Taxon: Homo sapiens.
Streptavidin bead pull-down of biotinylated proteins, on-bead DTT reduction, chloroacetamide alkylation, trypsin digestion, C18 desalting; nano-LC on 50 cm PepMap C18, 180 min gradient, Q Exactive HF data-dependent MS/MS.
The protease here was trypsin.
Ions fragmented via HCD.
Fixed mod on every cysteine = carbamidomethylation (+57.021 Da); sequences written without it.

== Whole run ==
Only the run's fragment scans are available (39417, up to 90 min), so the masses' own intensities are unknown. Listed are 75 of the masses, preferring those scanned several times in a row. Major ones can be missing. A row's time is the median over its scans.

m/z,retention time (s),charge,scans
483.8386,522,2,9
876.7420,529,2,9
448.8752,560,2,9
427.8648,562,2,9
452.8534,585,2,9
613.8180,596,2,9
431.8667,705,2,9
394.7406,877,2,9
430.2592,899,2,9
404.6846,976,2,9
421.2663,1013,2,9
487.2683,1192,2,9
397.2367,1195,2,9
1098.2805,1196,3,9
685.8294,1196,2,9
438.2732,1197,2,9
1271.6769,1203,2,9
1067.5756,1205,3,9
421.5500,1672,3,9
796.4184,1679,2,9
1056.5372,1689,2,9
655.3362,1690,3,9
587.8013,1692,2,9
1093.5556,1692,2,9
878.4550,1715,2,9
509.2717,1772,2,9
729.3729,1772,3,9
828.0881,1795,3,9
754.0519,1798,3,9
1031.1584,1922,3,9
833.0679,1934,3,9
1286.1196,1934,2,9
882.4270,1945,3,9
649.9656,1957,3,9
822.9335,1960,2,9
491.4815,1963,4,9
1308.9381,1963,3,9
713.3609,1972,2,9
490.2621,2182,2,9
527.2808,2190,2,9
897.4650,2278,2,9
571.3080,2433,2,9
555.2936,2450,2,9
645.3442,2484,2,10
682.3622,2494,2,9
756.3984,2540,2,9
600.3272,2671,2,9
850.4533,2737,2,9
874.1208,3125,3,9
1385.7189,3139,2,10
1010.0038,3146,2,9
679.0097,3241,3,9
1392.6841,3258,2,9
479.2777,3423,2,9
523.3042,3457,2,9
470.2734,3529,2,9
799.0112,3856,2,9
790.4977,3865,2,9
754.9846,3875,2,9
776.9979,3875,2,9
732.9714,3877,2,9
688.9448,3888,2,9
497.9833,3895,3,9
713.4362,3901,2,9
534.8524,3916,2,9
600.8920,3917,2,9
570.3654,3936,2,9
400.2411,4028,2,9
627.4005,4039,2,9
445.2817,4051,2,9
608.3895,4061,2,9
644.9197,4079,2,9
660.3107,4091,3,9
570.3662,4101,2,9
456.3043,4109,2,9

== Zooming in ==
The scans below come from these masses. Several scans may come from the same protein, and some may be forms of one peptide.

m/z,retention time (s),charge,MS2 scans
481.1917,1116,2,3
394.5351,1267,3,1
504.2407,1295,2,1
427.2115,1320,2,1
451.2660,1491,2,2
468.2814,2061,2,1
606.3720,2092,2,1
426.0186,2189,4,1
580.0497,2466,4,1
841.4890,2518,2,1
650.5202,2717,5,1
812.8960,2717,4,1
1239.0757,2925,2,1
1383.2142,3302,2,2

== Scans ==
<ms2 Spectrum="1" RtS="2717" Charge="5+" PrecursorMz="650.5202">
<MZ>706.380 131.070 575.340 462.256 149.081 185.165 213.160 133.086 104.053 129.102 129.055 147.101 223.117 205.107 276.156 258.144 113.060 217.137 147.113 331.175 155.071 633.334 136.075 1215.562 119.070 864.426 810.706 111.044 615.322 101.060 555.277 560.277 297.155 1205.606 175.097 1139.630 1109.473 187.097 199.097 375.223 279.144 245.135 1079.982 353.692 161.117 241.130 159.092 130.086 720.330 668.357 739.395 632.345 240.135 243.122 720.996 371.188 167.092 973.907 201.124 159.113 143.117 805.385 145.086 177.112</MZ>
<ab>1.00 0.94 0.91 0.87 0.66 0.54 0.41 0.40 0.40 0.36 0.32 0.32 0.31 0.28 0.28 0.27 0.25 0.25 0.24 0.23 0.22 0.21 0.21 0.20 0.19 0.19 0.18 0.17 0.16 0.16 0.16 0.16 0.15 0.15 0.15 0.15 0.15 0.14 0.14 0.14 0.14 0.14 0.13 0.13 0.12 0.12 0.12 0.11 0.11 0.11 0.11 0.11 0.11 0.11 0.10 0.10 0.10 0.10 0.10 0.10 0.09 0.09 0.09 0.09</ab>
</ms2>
Assigned peaks:
m/z 147.113: y1
m/z 276.156: y2
m/z 375.223: y3
m/z 462.256: y4
m/z 575.340: y5
m/z 706.380: y6
m/z 353.692: y6++
m/z 213.160: b2
m/z 1079.982: b18++
m/z 720.330: b18+++
m/z 1215.562: b21++
m/z 810.706: b21+++
m/z 129.102: y1-H2O
m/z 130.086: y1-NH3
m/z 258.144: y2-H2O
m/z 223.117: y4-NH3++
m/z 185.165: a2
m/z 201.124: internal LS
m/z 104.053: imm M
m/z 136.075: imm Y
Best match: VLVDHFGYTKDDKHEQDMVN[Deamidated]GIMLSVEK
Est. probability: 40%
Close rivals: VLVDHFGYTKDDKHEQDMVNGIMLSVEK isolated at M+1, 35%
The extra dalton could be deamidation or an isotope peak.
From: Apolipoprotein B-100 (APOB, P04114), if the peptide is right

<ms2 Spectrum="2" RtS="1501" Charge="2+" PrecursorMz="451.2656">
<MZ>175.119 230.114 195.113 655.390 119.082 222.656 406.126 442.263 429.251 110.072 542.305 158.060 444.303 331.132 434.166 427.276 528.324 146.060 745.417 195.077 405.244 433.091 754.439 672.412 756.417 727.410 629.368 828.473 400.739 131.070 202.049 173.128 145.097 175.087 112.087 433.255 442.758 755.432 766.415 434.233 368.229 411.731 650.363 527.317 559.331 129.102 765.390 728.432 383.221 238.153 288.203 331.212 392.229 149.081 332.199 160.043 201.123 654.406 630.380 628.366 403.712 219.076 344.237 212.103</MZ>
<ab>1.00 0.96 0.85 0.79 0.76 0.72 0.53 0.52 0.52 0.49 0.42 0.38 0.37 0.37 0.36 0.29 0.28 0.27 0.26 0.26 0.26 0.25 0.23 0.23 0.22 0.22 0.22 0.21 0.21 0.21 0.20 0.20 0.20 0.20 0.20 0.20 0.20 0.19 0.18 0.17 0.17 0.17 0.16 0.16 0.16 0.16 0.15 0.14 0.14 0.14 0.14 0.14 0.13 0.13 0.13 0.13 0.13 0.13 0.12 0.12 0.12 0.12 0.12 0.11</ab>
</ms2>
Assigned peaks:
m/z 175.119: y1
m/z 444.303: y3
m/z 559.331: y4
m/z 672.412: y5
m/z 400.739: y6++
m/z 230.114: b2
m/z 727.410: b6
m/z 427.276: y3-NH3
m/z 542.305: y4-NH3
m/z 654.406: y5-H2O
m/z 655.390: y5-NH3
m/z 392.229: y6-NH3++
m/z 212.103: b2-H2O
m/z 442.263: parent-H2O++
m/z 112.087: imm R-NH3
Best match: TQLDLRR
Est. probability: 98%
Close rivals: n/a
From: Phospholipid transfer protein (PLTP, P55058)

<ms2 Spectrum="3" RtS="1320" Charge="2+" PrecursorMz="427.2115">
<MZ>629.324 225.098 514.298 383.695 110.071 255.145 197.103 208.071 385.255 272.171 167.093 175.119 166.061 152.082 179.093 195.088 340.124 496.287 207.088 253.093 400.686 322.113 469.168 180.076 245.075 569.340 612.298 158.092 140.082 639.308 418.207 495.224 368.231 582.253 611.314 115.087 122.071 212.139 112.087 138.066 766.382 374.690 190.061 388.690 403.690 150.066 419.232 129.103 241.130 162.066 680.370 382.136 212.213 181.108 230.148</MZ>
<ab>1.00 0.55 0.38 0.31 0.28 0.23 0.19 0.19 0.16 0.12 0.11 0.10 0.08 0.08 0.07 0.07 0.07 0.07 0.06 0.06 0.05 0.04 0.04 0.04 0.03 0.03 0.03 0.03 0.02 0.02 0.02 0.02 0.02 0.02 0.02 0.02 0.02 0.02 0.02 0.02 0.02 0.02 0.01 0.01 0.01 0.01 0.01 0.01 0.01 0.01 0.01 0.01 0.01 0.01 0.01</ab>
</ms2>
Assigned peaks:
m/z 175.119: y1
m/z 272.171: y2
m/z 385.255: y3
m/z 514.298: y4
m/z 629.324: y5
m/z 766.382: y6
m/z 383.695: y6++
m/z 225.098: b2
m/z 340.124: b3
m/z 469.168: b4
m/z 582.253: b5
m/z 158.092: y1-NH3
m/z 255.145: y2-NH3
m/z 368.231: y3-NH3
m/z 496.287: y4-H2O
m/z 611.314: y5-H2O
m/z 612.298: y5-NH3
m/z 374.690: y6-H2O++
m/z 207.088: b2-H2O
m/z 322.113: b3-H2O
m/z 197.103: a2
m/z 418.207: parent-H2O++
m/z 245.075: internal DE
m/z 253.093: internal HD
m/z 382.136: internal HDE
m/z 110.071: imm H
m/z 112.087: imm R-NH3
Best match: SHDELPR
Est. probability: 99%
Close rivals: n/a
From: Apolipoprotein B-100 (APOB, P04114)

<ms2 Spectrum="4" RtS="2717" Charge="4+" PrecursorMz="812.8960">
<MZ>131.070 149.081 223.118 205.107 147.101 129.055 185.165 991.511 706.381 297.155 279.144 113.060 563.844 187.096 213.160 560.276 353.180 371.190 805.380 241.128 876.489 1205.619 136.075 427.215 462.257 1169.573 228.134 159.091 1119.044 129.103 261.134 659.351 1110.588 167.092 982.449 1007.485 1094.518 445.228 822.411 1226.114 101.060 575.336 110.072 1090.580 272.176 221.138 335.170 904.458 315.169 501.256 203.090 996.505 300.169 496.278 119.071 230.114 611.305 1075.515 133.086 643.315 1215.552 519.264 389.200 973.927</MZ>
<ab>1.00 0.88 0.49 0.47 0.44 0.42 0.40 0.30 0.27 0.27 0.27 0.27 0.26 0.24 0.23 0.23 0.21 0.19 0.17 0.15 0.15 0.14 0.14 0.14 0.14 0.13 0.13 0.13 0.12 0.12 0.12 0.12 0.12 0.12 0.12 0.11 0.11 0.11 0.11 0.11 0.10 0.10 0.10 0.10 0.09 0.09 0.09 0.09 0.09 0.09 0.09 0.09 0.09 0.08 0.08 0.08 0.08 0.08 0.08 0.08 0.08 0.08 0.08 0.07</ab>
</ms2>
Assigned peaks:
m/z 462.257: y4
m/z 575.336: y5
m/z 706.381: y6
m/z 876.489: y8
m/z 991.511: y9
m/z 1090.580: y10
m/z 611.305: y11++
m/z 213.160: b2
m/z 1215.552: b21++
m/z 129.103: y1-H2O
m/z 445.228: y4-NH3
m/z 223.118: y4-NH3++
m/z 185.165: a2
m/z 110.072: imm H
m/z 136.075: imm Y
Best match: VLVDHFGYTKDDKHEQDMVN[Deamidated]GIMLSVEK
Est. probability: 90%
Close rivals: n/a
From: Apolipoprotein B-100 (APOB, P04114)

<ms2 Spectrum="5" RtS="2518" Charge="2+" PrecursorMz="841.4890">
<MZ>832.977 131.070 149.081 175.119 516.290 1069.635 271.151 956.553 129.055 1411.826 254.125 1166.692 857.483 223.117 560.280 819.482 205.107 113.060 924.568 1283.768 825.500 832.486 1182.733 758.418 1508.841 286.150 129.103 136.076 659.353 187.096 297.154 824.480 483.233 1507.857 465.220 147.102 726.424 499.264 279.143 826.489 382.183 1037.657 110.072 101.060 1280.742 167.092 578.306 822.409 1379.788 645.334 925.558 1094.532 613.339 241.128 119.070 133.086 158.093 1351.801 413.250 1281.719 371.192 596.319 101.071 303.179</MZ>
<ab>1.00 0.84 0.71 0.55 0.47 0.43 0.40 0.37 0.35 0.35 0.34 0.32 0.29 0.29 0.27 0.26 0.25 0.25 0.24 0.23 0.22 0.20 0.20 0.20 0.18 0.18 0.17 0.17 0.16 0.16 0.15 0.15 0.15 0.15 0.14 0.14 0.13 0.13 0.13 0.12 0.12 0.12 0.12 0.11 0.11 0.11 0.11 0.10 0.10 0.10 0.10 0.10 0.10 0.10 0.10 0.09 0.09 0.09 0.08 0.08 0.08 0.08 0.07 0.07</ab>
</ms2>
Assigned peaks:
m/z 175.119: y1
m/z 303.179: y2
m/z 516.290: y4
m/z 645.334: y5
m/z 758.418: y6
m/z 857.483: y7
m/z 956.553: y8
m/z 1069.635: y9
m/z 1182.733: y10
m/z 1283.768: y11
m/z 1411.826: y12
m/z 271.151: b2
m/z 613.339: b5
m/z 726.424: b6
m/z 825.500: b7
m/z 413.250: b7++
m/z 924.568: b8
m/z 1037.657: b9
m/z 1166.692: b10
m/z 1280.742: b11
m/z 1379.788: b12
m/z 1507.857: b13
m/z 158.093: y1-NH3
m/z 286.150: y2-NH3
m/z 499.264: y4-NH3
m/z 254.125: b2-NH3
m/z 382.183: b3-NH3
m/z 483.233: b4-NH3
m/z 596.319: b5-NH3
m/z 1351.801: a12
m/z 832.486: parent-H2O++
m/z 832.977: parent-NH3++
m/z 101.071: imm Q
Best match: NRQTIIVVLENVQR
Est. probability: 99%
Close rivals: n/a
From: Apolipoprotein B-100 (APOB, P04114)

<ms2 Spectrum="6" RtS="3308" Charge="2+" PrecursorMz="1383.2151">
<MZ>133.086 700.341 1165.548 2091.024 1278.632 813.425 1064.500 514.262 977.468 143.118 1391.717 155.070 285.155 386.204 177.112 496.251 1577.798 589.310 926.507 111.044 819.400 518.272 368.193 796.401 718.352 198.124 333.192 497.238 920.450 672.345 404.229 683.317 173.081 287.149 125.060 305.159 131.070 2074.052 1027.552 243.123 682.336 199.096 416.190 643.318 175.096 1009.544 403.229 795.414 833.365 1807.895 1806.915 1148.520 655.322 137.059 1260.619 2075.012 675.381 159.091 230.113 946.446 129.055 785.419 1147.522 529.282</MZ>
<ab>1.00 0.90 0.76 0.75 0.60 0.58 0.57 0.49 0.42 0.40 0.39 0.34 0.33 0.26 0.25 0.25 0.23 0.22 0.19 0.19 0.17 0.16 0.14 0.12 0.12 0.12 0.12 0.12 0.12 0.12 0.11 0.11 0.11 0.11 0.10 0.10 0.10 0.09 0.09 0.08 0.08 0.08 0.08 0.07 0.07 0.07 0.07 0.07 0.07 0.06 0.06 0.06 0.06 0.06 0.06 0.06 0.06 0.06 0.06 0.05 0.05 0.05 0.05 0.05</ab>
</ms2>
Assigned peaks:
m/z 813.425: y6
m/z 1577.798: y12
m/z 795.414: y6-H2O
m/z 796.401: y6-NH3
m/z 1260.619: y20-NH3++
m/z 1806.915: b15-NH3
Best match: INFNEKLSQLQTYMIQFDQYIK isolated at M+1
Est. probability: 40%
Close rivals: LPELGDLGQFFRSLSATTLDSGGARR isolated at M+1, 15%
More than one peptide fits the precursor and some of the fragments.
From: Apolipoprotein B-100 (APOB, P04114), if the peptide is right

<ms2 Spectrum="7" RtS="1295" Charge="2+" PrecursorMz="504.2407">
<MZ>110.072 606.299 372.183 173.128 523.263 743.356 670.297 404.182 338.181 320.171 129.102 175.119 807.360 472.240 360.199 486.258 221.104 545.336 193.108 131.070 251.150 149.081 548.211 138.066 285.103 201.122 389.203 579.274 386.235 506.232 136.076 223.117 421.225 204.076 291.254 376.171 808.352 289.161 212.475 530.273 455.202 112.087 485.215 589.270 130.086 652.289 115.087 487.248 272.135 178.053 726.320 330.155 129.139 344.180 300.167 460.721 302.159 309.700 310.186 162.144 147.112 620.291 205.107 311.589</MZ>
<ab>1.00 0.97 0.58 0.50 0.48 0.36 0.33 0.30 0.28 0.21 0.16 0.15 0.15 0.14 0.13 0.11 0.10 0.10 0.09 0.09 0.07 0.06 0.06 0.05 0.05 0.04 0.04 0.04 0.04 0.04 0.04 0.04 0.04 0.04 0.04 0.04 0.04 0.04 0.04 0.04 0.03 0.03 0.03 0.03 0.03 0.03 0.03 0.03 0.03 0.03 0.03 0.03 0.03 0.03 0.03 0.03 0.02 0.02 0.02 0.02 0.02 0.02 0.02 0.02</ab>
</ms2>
Assigned peaks:
m/z 175.119: y1
m/z 289.161: y2
m/z 360.199: y3
m/z 523.263: y4
m/z 670.297: y5
m/z 807.360: y6
m/z 404.182: y6++
m/z 460.721: y7++
m/z 201.122: b2
m/z 338.181: b3
m/z 485.215: b4
m/z 272.135: y2-NH3
m/z 506.232: y4-NH3
m/z 606.299: y5-CH4SO
m/z 743.356: y6-CH4SO
m/z 372.183: y6-CH4SO++
m/z 320.171: b3-H2O
m/z 173.128: a2
m/z 310.186: a3
m/z 472.240: parent-CH4SO++
m/z 251.150: internal LH
m/z 285.103: internal HM[Oxidation]
m/z 110.072: imm H
m/z 112.087: imm R-NH3
m/z 136.076: imm Y
Best match: SLHM[Oxidation]YANR
Est. probability: 99%
Close rivals: n/a
From: Apolipoprotein B-100 (APOB, P04114)

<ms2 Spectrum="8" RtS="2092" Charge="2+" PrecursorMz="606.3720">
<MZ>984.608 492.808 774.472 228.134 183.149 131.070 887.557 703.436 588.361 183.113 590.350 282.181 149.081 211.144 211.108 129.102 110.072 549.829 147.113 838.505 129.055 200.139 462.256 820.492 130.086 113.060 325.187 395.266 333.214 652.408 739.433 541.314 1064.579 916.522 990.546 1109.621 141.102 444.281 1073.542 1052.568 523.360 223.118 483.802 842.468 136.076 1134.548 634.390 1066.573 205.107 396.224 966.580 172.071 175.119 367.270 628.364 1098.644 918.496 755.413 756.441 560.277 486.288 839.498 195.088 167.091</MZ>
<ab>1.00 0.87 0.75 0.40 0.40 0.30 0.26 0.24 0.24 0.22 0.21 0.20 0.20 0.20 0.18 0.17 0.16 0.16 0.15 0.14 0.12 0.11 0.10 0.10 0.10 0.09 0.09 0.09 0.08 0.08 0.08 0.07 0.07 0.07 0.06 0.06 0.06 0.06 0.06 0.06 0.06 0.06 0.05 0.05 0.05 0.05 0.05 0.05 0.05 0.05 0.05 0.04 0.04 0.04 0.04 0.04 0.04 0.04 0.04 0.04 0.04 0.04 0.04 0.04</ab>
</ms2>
Assigned peaks:
m/z 147.113: y1
m/z 333.214: y3
m/z 462.256: y4
m/z 590.350: y5
m/z 703.436: y6
m/z 774.472: y7
m/z 887.557: y8
m/z 444.281: y8++
m/z 984.608: y9
m/z 492.808: y9++
m/z 1098.644: y10
m/z 549.829: y10++
m/z 228.134: b2
m/z 325.187: b3
m/z 129.102: y1-H2O
m/z 130.086: y1-NH3
m/z 483.802: y9-H2O++
m/z 541.314: y10-NH3++
m/z 211.108: b2-NH3
m/z 200.139: a2
m/z 183.149: internal PL-CO
m/z 211.144: internal PL
m/z 282.181: internal PLA
m/z 395.266: internal PLAL
m/z 396.224: internal NPLA
m/z 523.360: internal PLALK
Best match: INPLALKESVK
Est. probability: 99%
Close rivals: n/a
From: Apolipoprotein B-100 (APOB, P04114)

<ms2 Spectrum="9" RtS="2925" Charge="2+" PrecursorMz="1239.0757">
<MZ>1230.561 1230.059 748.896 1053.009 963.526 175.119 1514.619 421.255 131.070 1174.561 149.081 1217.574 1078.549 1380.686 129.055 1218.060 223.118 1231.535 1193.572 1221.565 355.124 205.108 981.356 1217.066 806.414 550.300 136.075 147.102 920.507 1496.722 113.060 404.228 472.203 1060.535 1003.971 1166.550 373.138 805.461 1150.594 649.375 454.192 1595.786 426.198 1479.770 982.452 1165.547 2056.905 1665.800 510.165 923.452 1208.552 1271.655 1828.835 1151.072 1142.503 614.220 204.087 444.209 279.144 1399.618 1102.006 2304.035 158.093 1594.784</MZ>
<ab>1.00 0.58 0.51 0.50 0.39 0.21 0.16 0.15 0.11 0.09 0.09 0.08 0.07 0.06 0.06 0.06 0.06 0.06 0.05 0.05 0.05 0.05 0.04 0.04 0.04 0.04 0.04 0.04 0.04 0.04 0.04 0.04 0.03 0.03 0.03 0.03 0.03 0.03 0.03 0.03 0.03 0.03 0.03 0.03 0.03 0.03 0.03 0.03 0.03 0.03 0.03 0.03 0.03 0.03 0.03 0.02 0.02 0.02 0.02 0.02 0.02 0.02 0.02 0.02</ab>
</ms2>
Assigned peaks:
m/z 175.119: y1
m/z 421.255: y3
m/z 550.300: y4
m/z 649.375: y5
m/z 805.461: y7
m/z 963.526: y9
m/z 1078.549: y10
m/z 748.896: y13++
m/z 806.414: y14++
m/z 923.452: y16++
m/z 1053.009: y18++
m/z 1174.561: y21++
m/z 373.138: b4
m/z 472.203: b5
m/z 981.356: b9
m/z 1399.618: b12
m/z 1514.619: b13
m/z 2056.905: b19
m/z 158.093: y1-NH3
m/z 404.228: y3-NH3
m/z 1060.535: y10-H2O
m/z 1380.686: y12-NH3
m/z 1479.770: y13-NH3
m/z 1594.784: y14-NH3
m/z 1665.800: y15-NH3
m/z 1102.006: y19-NH3++
m/z 1165.547: y21-H2O++
m/z 355.124: b4-H2O
m/z 454.192: b5-H2O
m/z 614.220: b6-H2O
m/z 444.209: a5
m/z 1230.059: parent-H2O++
m/z 1230.561: parent-NH3++
m/z 510.165: internal CYAD
m/z 136.075: imm Y
m/z 1595.786: y14-NH3 iso1
Best match: EAGDVCYADVYRDGTGVVEFVR
Est. probability: 99%
Close rivals: n/a
From: Serine/arginine-rich splicing factor 1 (SRSF1, Q07955)

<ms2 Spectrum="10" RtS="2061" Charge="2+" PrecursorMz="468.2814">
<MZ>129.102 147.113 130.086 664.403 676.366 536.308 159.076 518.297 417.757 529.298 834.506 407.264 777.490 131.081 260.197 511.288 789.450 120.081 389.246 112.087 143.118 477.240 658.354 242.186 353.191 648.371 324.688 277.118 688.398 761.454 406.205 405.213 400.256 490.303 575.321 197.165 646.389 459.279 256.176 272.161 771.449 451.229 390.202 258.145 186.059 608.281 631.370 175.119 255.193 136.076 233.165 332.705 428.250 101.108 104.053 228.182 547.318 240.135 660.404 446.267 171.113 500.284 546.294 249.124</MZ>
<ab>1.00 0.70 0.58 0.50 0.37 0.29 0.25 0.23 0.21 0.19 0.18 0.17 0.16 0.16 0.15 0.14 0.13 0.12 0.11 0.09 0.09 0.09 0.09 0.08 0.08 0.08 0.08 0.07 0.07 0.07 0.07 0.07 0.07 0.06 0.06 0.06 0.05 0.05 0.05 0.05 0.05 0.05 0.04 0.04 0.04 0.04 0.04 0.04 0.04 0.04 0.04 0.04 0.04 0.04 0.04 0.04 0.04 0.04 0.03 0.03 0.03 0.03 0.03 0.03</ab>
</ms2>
Assigned peaks:
m/z 147.113: y1
m/z 260.197: y2
m/z 407.264: y3
m/z 536.308: y4
m/z 664.403: y5
m/z 332.705: y5++
m/z 777.490: y6
m/z 389.246: y6++
m/z 834.506: y7
m/z 417.757: y7++
m/z 159.076: b2
m/z 272.161: b3
m/z 400.256: b4
m/z 529.298: b5
m/z 676.366: b6
m/z 789.450: b7
m/z 129.102: y1-H2O
m/z 130.086: y1-NH3
m/z 242.186: y2-H2O
m/z 518.297: y4-H2O
m/z 646.389: y5-H2O
m/z 511.288: b5-H2O
m/z 658.354: b6-H2O
m/z 131.081: a2
m/z 648.371: a6
m/z 761.454: a7
m/z 459.279: parent-H2O++
m/z 143.118: internal GL-CO
m/z 171.113: internal GL
m/z 240.135: internal KE-H2O
m/z 249.124: internal EF-CO
m/z 258.145: internal KE
m/z 277.118: internal EF
m/z 390.202: internal EFL
m/z 405.213: internal KEF
m/z 428.250: internal GLKE
m/z 101.108: imm K
m/z 120.081: imm F
Best match: TGLKEFLK
Est. probability: 99%
Close rivals: n/a
From: Apolipoprotein B-100 (APOB, P04114)

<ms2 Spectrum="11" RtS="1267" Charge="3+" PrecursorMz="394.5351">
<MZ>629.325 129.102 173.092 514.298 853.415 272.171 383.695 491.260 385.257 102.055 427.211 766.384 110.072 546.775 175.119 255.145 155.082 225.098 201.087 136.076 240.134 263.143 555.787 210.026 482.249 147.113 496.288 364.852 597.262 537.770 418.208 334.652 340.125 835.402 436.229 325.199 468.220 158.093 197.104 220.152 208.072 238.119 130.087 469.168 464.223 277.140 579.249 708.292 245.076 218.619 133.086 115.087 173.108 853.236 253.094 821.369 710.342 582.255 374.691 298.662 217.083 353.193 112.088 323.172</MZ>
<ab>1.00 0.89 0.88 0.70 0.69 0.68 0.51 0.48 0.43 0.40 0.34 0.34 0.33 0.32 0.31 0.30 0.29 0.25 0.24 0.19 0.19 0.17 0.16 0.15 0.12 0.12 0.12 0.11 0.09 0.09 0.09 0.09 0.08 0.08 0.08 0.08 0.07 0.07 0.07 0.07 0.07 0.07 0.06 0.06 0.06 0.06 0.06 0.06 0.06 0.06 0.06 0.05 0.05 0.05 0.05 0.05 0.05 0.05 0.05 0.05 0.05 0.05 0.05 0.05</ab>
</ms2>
Relative to scan 3, the neutral mass is about 328.18 Da heavier. Recurring here: scan 3's y1, y2, y3, y4, y5, y6 and y6++.
Assigned peaks:
m/z 175.119: y1
m/z 272.171: y2
m/z 385.257: y3
m/z 514.298: y4
m/z 629.325: y5
m/z 766.384: y6
m/z 383.695: y6++
m/z 853.415: y7
m/z 427.211: y7++
m/z 491.260: y8++
m/z 201.087: b2
m/z 277.140: b5++
m/z 334.652: b6++
m/z 158.093: y1-NH3
m/z 255.145: y2-NH3
m/z 496.288: y4-H2O
m/z 374.691: y6-H2O++
m/z 835.402: y7-H2O
m/z 418.208: y7-H2O++
m/z 482.249: y8-H2O++
m/z 546.775: y9-H2O++
m/z 173.092: a2
m/z 197.104: internal SH-CO
m/z 217.083: internal DE-CO
m/z 225.098: internal SH
m/z 245.076: internal DE
m/z 253.094: internal HD
m/z 340.125: internal SHD
m/z 353.193: internal KSH
m/z 468.220: internal KSHD
m/z 469.168: internal SHDE
m/z 102.055: imm E
m/z 110.072: imm H
m/z 112.088: imm R-NH3
Best match: AEKSHDELPR
Est. probability: 99%
Close rivals: n/a
From: Apolipoprotein B-100 (APOB, P04114)

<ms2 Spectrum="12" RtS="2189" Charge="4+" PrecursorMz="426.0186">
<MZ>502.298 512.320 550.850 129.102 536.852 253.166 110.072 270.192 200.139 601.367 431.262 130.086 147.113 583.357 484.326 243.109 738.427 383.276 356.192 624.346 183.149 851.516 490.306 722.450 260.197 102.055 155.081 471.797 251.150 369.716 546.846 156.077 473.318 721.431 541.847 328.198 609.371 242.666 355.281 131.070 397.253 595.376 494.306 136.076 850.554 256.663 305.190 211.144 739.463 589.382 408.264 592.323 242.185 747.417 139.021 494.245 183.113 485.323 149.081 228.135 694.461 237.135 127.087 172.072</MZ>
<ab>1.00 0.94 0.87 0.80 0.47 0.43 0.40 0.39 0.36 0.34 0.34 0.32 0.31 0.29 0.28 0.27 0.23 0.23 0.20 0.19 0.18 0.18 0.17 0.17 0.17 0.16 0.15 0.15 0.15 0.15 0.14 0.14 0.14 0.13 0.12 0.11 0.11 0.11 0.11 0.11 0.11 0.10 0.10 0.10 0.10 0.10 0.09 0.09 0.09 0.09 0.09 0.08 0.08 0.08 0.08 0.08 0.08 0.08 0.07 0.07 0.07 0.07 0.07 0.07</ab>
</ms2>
Assigned peaks:
m/z 147.113: y1
m/z 260.197: y2
m/z 431.262: y4
m/z 502.298: y5
m/z 601.367: y6
m/z 738.427: y7
m/z 369.716: y7++
m/z 851.516: y8
m/z 490.306: y9++
m/z 546.846: y10++
m/z 595.376: y11++
m/z 397.253: y11+++
m/z 270.192: b2
m/z 383.276: b3
m/z 512.320: b4
m/z 256.663: b4++
m/z 609.371: b5
m/z 305.190: b5++
m/z 722.450: b6
m/z 850.554: b7
m/z 550.850: b9++
m/z 721.431: b13++
m/z 129.102: y1-H2O
m/z 130.086: y1-NH3
m/z 242.185: y2-H2O
m/z 253.166: b2-NH3
m/z 127.087: b2-NH3++
m/z 494.306: b4-H2O
m/z 473.318: b8-H2O++
m/z 541.847: b9-H2O++
m/z 355.281: a3
m/z 484.326: a4
m/z 694.461: a6
m/z 172.072: internal GN
m/z 183.149: internal PL-CO
m/z 200.139: internal NL-CO
m/z 211.144: internal PL
m/z 228.135: internal NL
m/z 237.135: internal HV
m/z 243.109: internal AGN
m/z 251.150: internal LH
m/z 356.192: internal AGNL
m/z 589.382: internal PLKLH
m/z 102.055: imm E
m/z 110.072: imm H
Best match: LRLEPLKLHVAGNLK
Est. probability: 99%
Close rivals: n/a
From: Apolipoprotein B-100 (APOB, P04114)

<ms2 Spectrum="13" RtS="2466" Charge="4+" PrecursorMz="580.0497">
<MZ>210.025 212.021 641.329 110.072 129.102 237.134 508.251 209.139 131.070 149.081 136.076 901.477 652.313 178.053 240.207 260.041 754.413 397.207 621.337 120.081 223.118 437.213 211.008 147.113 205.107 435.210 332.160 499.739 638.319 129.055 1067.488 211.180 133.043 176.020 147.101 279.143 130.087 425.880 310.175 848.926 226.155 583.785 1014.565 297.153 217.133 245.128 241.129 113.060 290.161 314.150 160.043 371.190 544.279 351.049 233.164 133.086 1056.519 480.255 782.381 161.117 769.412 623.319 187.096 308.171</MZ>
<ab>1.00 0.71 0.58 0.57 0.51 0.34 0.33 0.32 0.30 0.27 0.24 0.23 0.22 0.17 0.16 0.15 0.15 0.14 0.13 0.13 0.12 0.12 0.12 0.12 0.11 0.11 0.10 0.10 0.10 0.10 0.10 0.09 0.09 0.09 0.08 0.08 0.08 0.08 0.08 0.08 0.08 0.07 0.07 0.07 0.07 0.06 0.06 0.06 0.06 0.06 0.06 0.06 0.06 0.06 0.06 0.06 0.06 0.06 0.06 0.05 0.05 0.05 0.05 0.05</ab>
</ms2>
Assigned peaks:
m/z 147.113: y1
m/z 310.175: y2
m/z 397.207: y3
m/z 544.279: y4
m/z 641.329: y5
m/z 754.413: y6
m/z 901.477: y7
m/z 1014.565: y8
m/z 848.926: y13++
m/z 237.134: b2
m/z 308.171: b3
m/z 437.213: b4
m/z 508.251: b5
m/z 621.337: b6
m/z 583.785: b10++
m/z 652.313: b11++
m/z 435.210: b11+++
m/z 129.102: y1-H2O
m/z 130.087: y1-NH3
m/z 623.319: y5-H2O
m/z 290.161: b3-H2O
m/z 209.139: a2
m/z 480.255: a5
m/z 217.133: internal PF-CO
m/z 245.128: internal PF
m/z 314.150: internal PFS-H2O
m/z 332.160: internal PFS
m/z 371.190: internal VAEA
m/z 110.072: imm H
m/z 120.081: imm F
m/z 133.043: imm C(cam)
m/z 136.076: imm Y
Best match: HVAEAICKEQHLFLPFSYK
Est. probability: 99%
Close rivals: n/a
From: Apolipoprotein B-100 (APOB, P04114)

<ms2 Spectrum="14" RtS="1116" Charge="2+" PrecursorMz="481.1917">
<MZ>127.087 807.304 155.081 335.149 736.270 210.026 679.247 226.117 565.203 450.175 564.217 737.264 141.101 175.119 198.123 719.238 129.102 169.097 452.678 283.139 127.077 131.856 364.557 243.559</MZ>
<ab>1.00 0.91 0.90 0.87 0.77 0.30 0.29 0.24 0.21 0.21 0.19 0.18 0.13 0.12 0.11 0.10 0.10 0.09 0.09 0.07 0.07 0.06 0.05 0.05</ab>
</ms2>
Assigned peaks:
m/z 175.119: y1
m/z 335.149: y2
m/z 450.175: y3
m/z 565.203: y4
m/z 679.247: y5
m/z 736.270: y6
m/z 807.304: y7
m/z 452.678: y8++
m/z 155.081: b2
m/z 226.117: b3
m/z 283.139: b4
m/z 719.238: y6-NH3
m/z 127.087: a2
m/z 198.123: a3
m/z 141.101: internal PA-CO
m/z 169.097: internal PA
Best match: GPAGNN[Deamidated]DCR
Est. probability: 80%
Close rivals: GPAGN[Deamidated]NDCR, 15%
The doubt is over which residue is modified.
From: Serine/arginine-rich splicing factor 1 (SRSF1, Q07955)

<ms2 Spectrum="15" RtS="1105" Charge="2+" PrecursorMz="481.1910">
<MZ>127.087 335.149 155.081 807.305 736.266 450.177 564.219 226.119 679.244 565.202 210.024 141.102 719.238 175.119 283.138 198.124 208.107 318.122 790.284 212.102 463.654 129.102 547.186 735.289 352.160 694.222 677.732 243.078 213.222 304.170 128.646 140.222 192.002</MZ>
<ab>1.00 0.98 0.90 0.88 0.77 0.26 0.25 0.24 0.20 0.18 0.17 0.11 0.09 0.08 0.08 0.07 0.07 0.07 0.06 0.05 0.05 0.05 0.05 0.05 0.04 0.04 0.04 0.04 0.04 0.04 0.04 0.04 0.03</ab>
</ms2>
Assigned peaks:
m/z 175.119: y1
m/z 335.149: y2
m/z 450.177: y3
m/z 565.202: y4
m/z 679.244: y5
m/z 736.266: y6
m/z 807.305: y7
m/z 155.081: b2
m/z 226.119: b3
m/z 283.138: b4
m/z 318.122: y2-NH3
m/z 719.238: y6-NH3
m/z 790.284: y7-NH3
m/z 208.107: b3-H2O
m/z 127.087: a2
m/z 198.124: a3
Best match: GPAGNN[Deamidated]DCR
Est. probability: 55%
Close rivals: GPAGN[Deamidated]NDCR, 45%
The doubt is over which residue is modified.
From: Serine/arginine-rich splicing factor 1 (SRSF1, Q07955)

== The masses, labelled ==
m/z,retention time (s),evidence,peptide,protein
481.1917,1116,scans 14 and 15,GPAGNN[Deamidated]DCR (site uncertain),SRSF1
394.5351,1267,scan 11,AEKSHDELPR,APOB
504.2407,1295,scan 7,SLHM[Oxidation]YANR,APOB
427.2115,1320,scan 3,SHDELPR,APOB
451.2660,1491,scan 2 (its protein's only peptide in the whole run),TQLDLRR,PLTP (rests on one peptide)
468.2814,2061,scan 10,TGLKEFLK,APOB
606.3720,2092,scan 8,INPLALKESVK,APOB
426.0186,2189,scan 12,LRLEPLKLHVAGNLK,APOB
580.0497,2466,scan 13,HVAEAICKEQHLFLPFSYK,APOB
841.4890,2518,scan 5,NRQTIIVVLENVQR,APOB
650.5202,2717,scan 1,VLVDHFGYTKDDKHEQDMVN[Deamidated]GIMLSVEK (only a guess),"APOB, if the peptide is right"
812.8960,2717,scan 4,VLVDHFGYTKDDKHEQDMVN[Deamidated]GIMLSVEK,APOB
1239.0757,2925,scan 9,EAGDVCYADVYRDGTGVVEFVR,SRSF1
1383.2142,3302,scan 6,INFNEKLSQLQTYMIQFDQYIK isolated at M+1 (only a guess),"APOB, if the peptide is right"

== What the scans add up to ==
- Scans 3, 4, 5, 7, 8, 10, 11, 12 and 13: 9 peptides of Apolipoprotein B-100 (APOB, P04114). These scans cover residues 255-273, 733-760, 1203-1210, 1814-1828, 2084-2097, 2819-2829, 3156-3163 and 3235-3244 of its 4563 residues. Scans 1 and 6 may belong here too.
- Scans 9, 14 and 15: 2 peptides of Serine/arginine-rich splicing factor 1 (SRSF1, Q07955). These scans cover residues 9-17 and 143-164 of its 248 residues.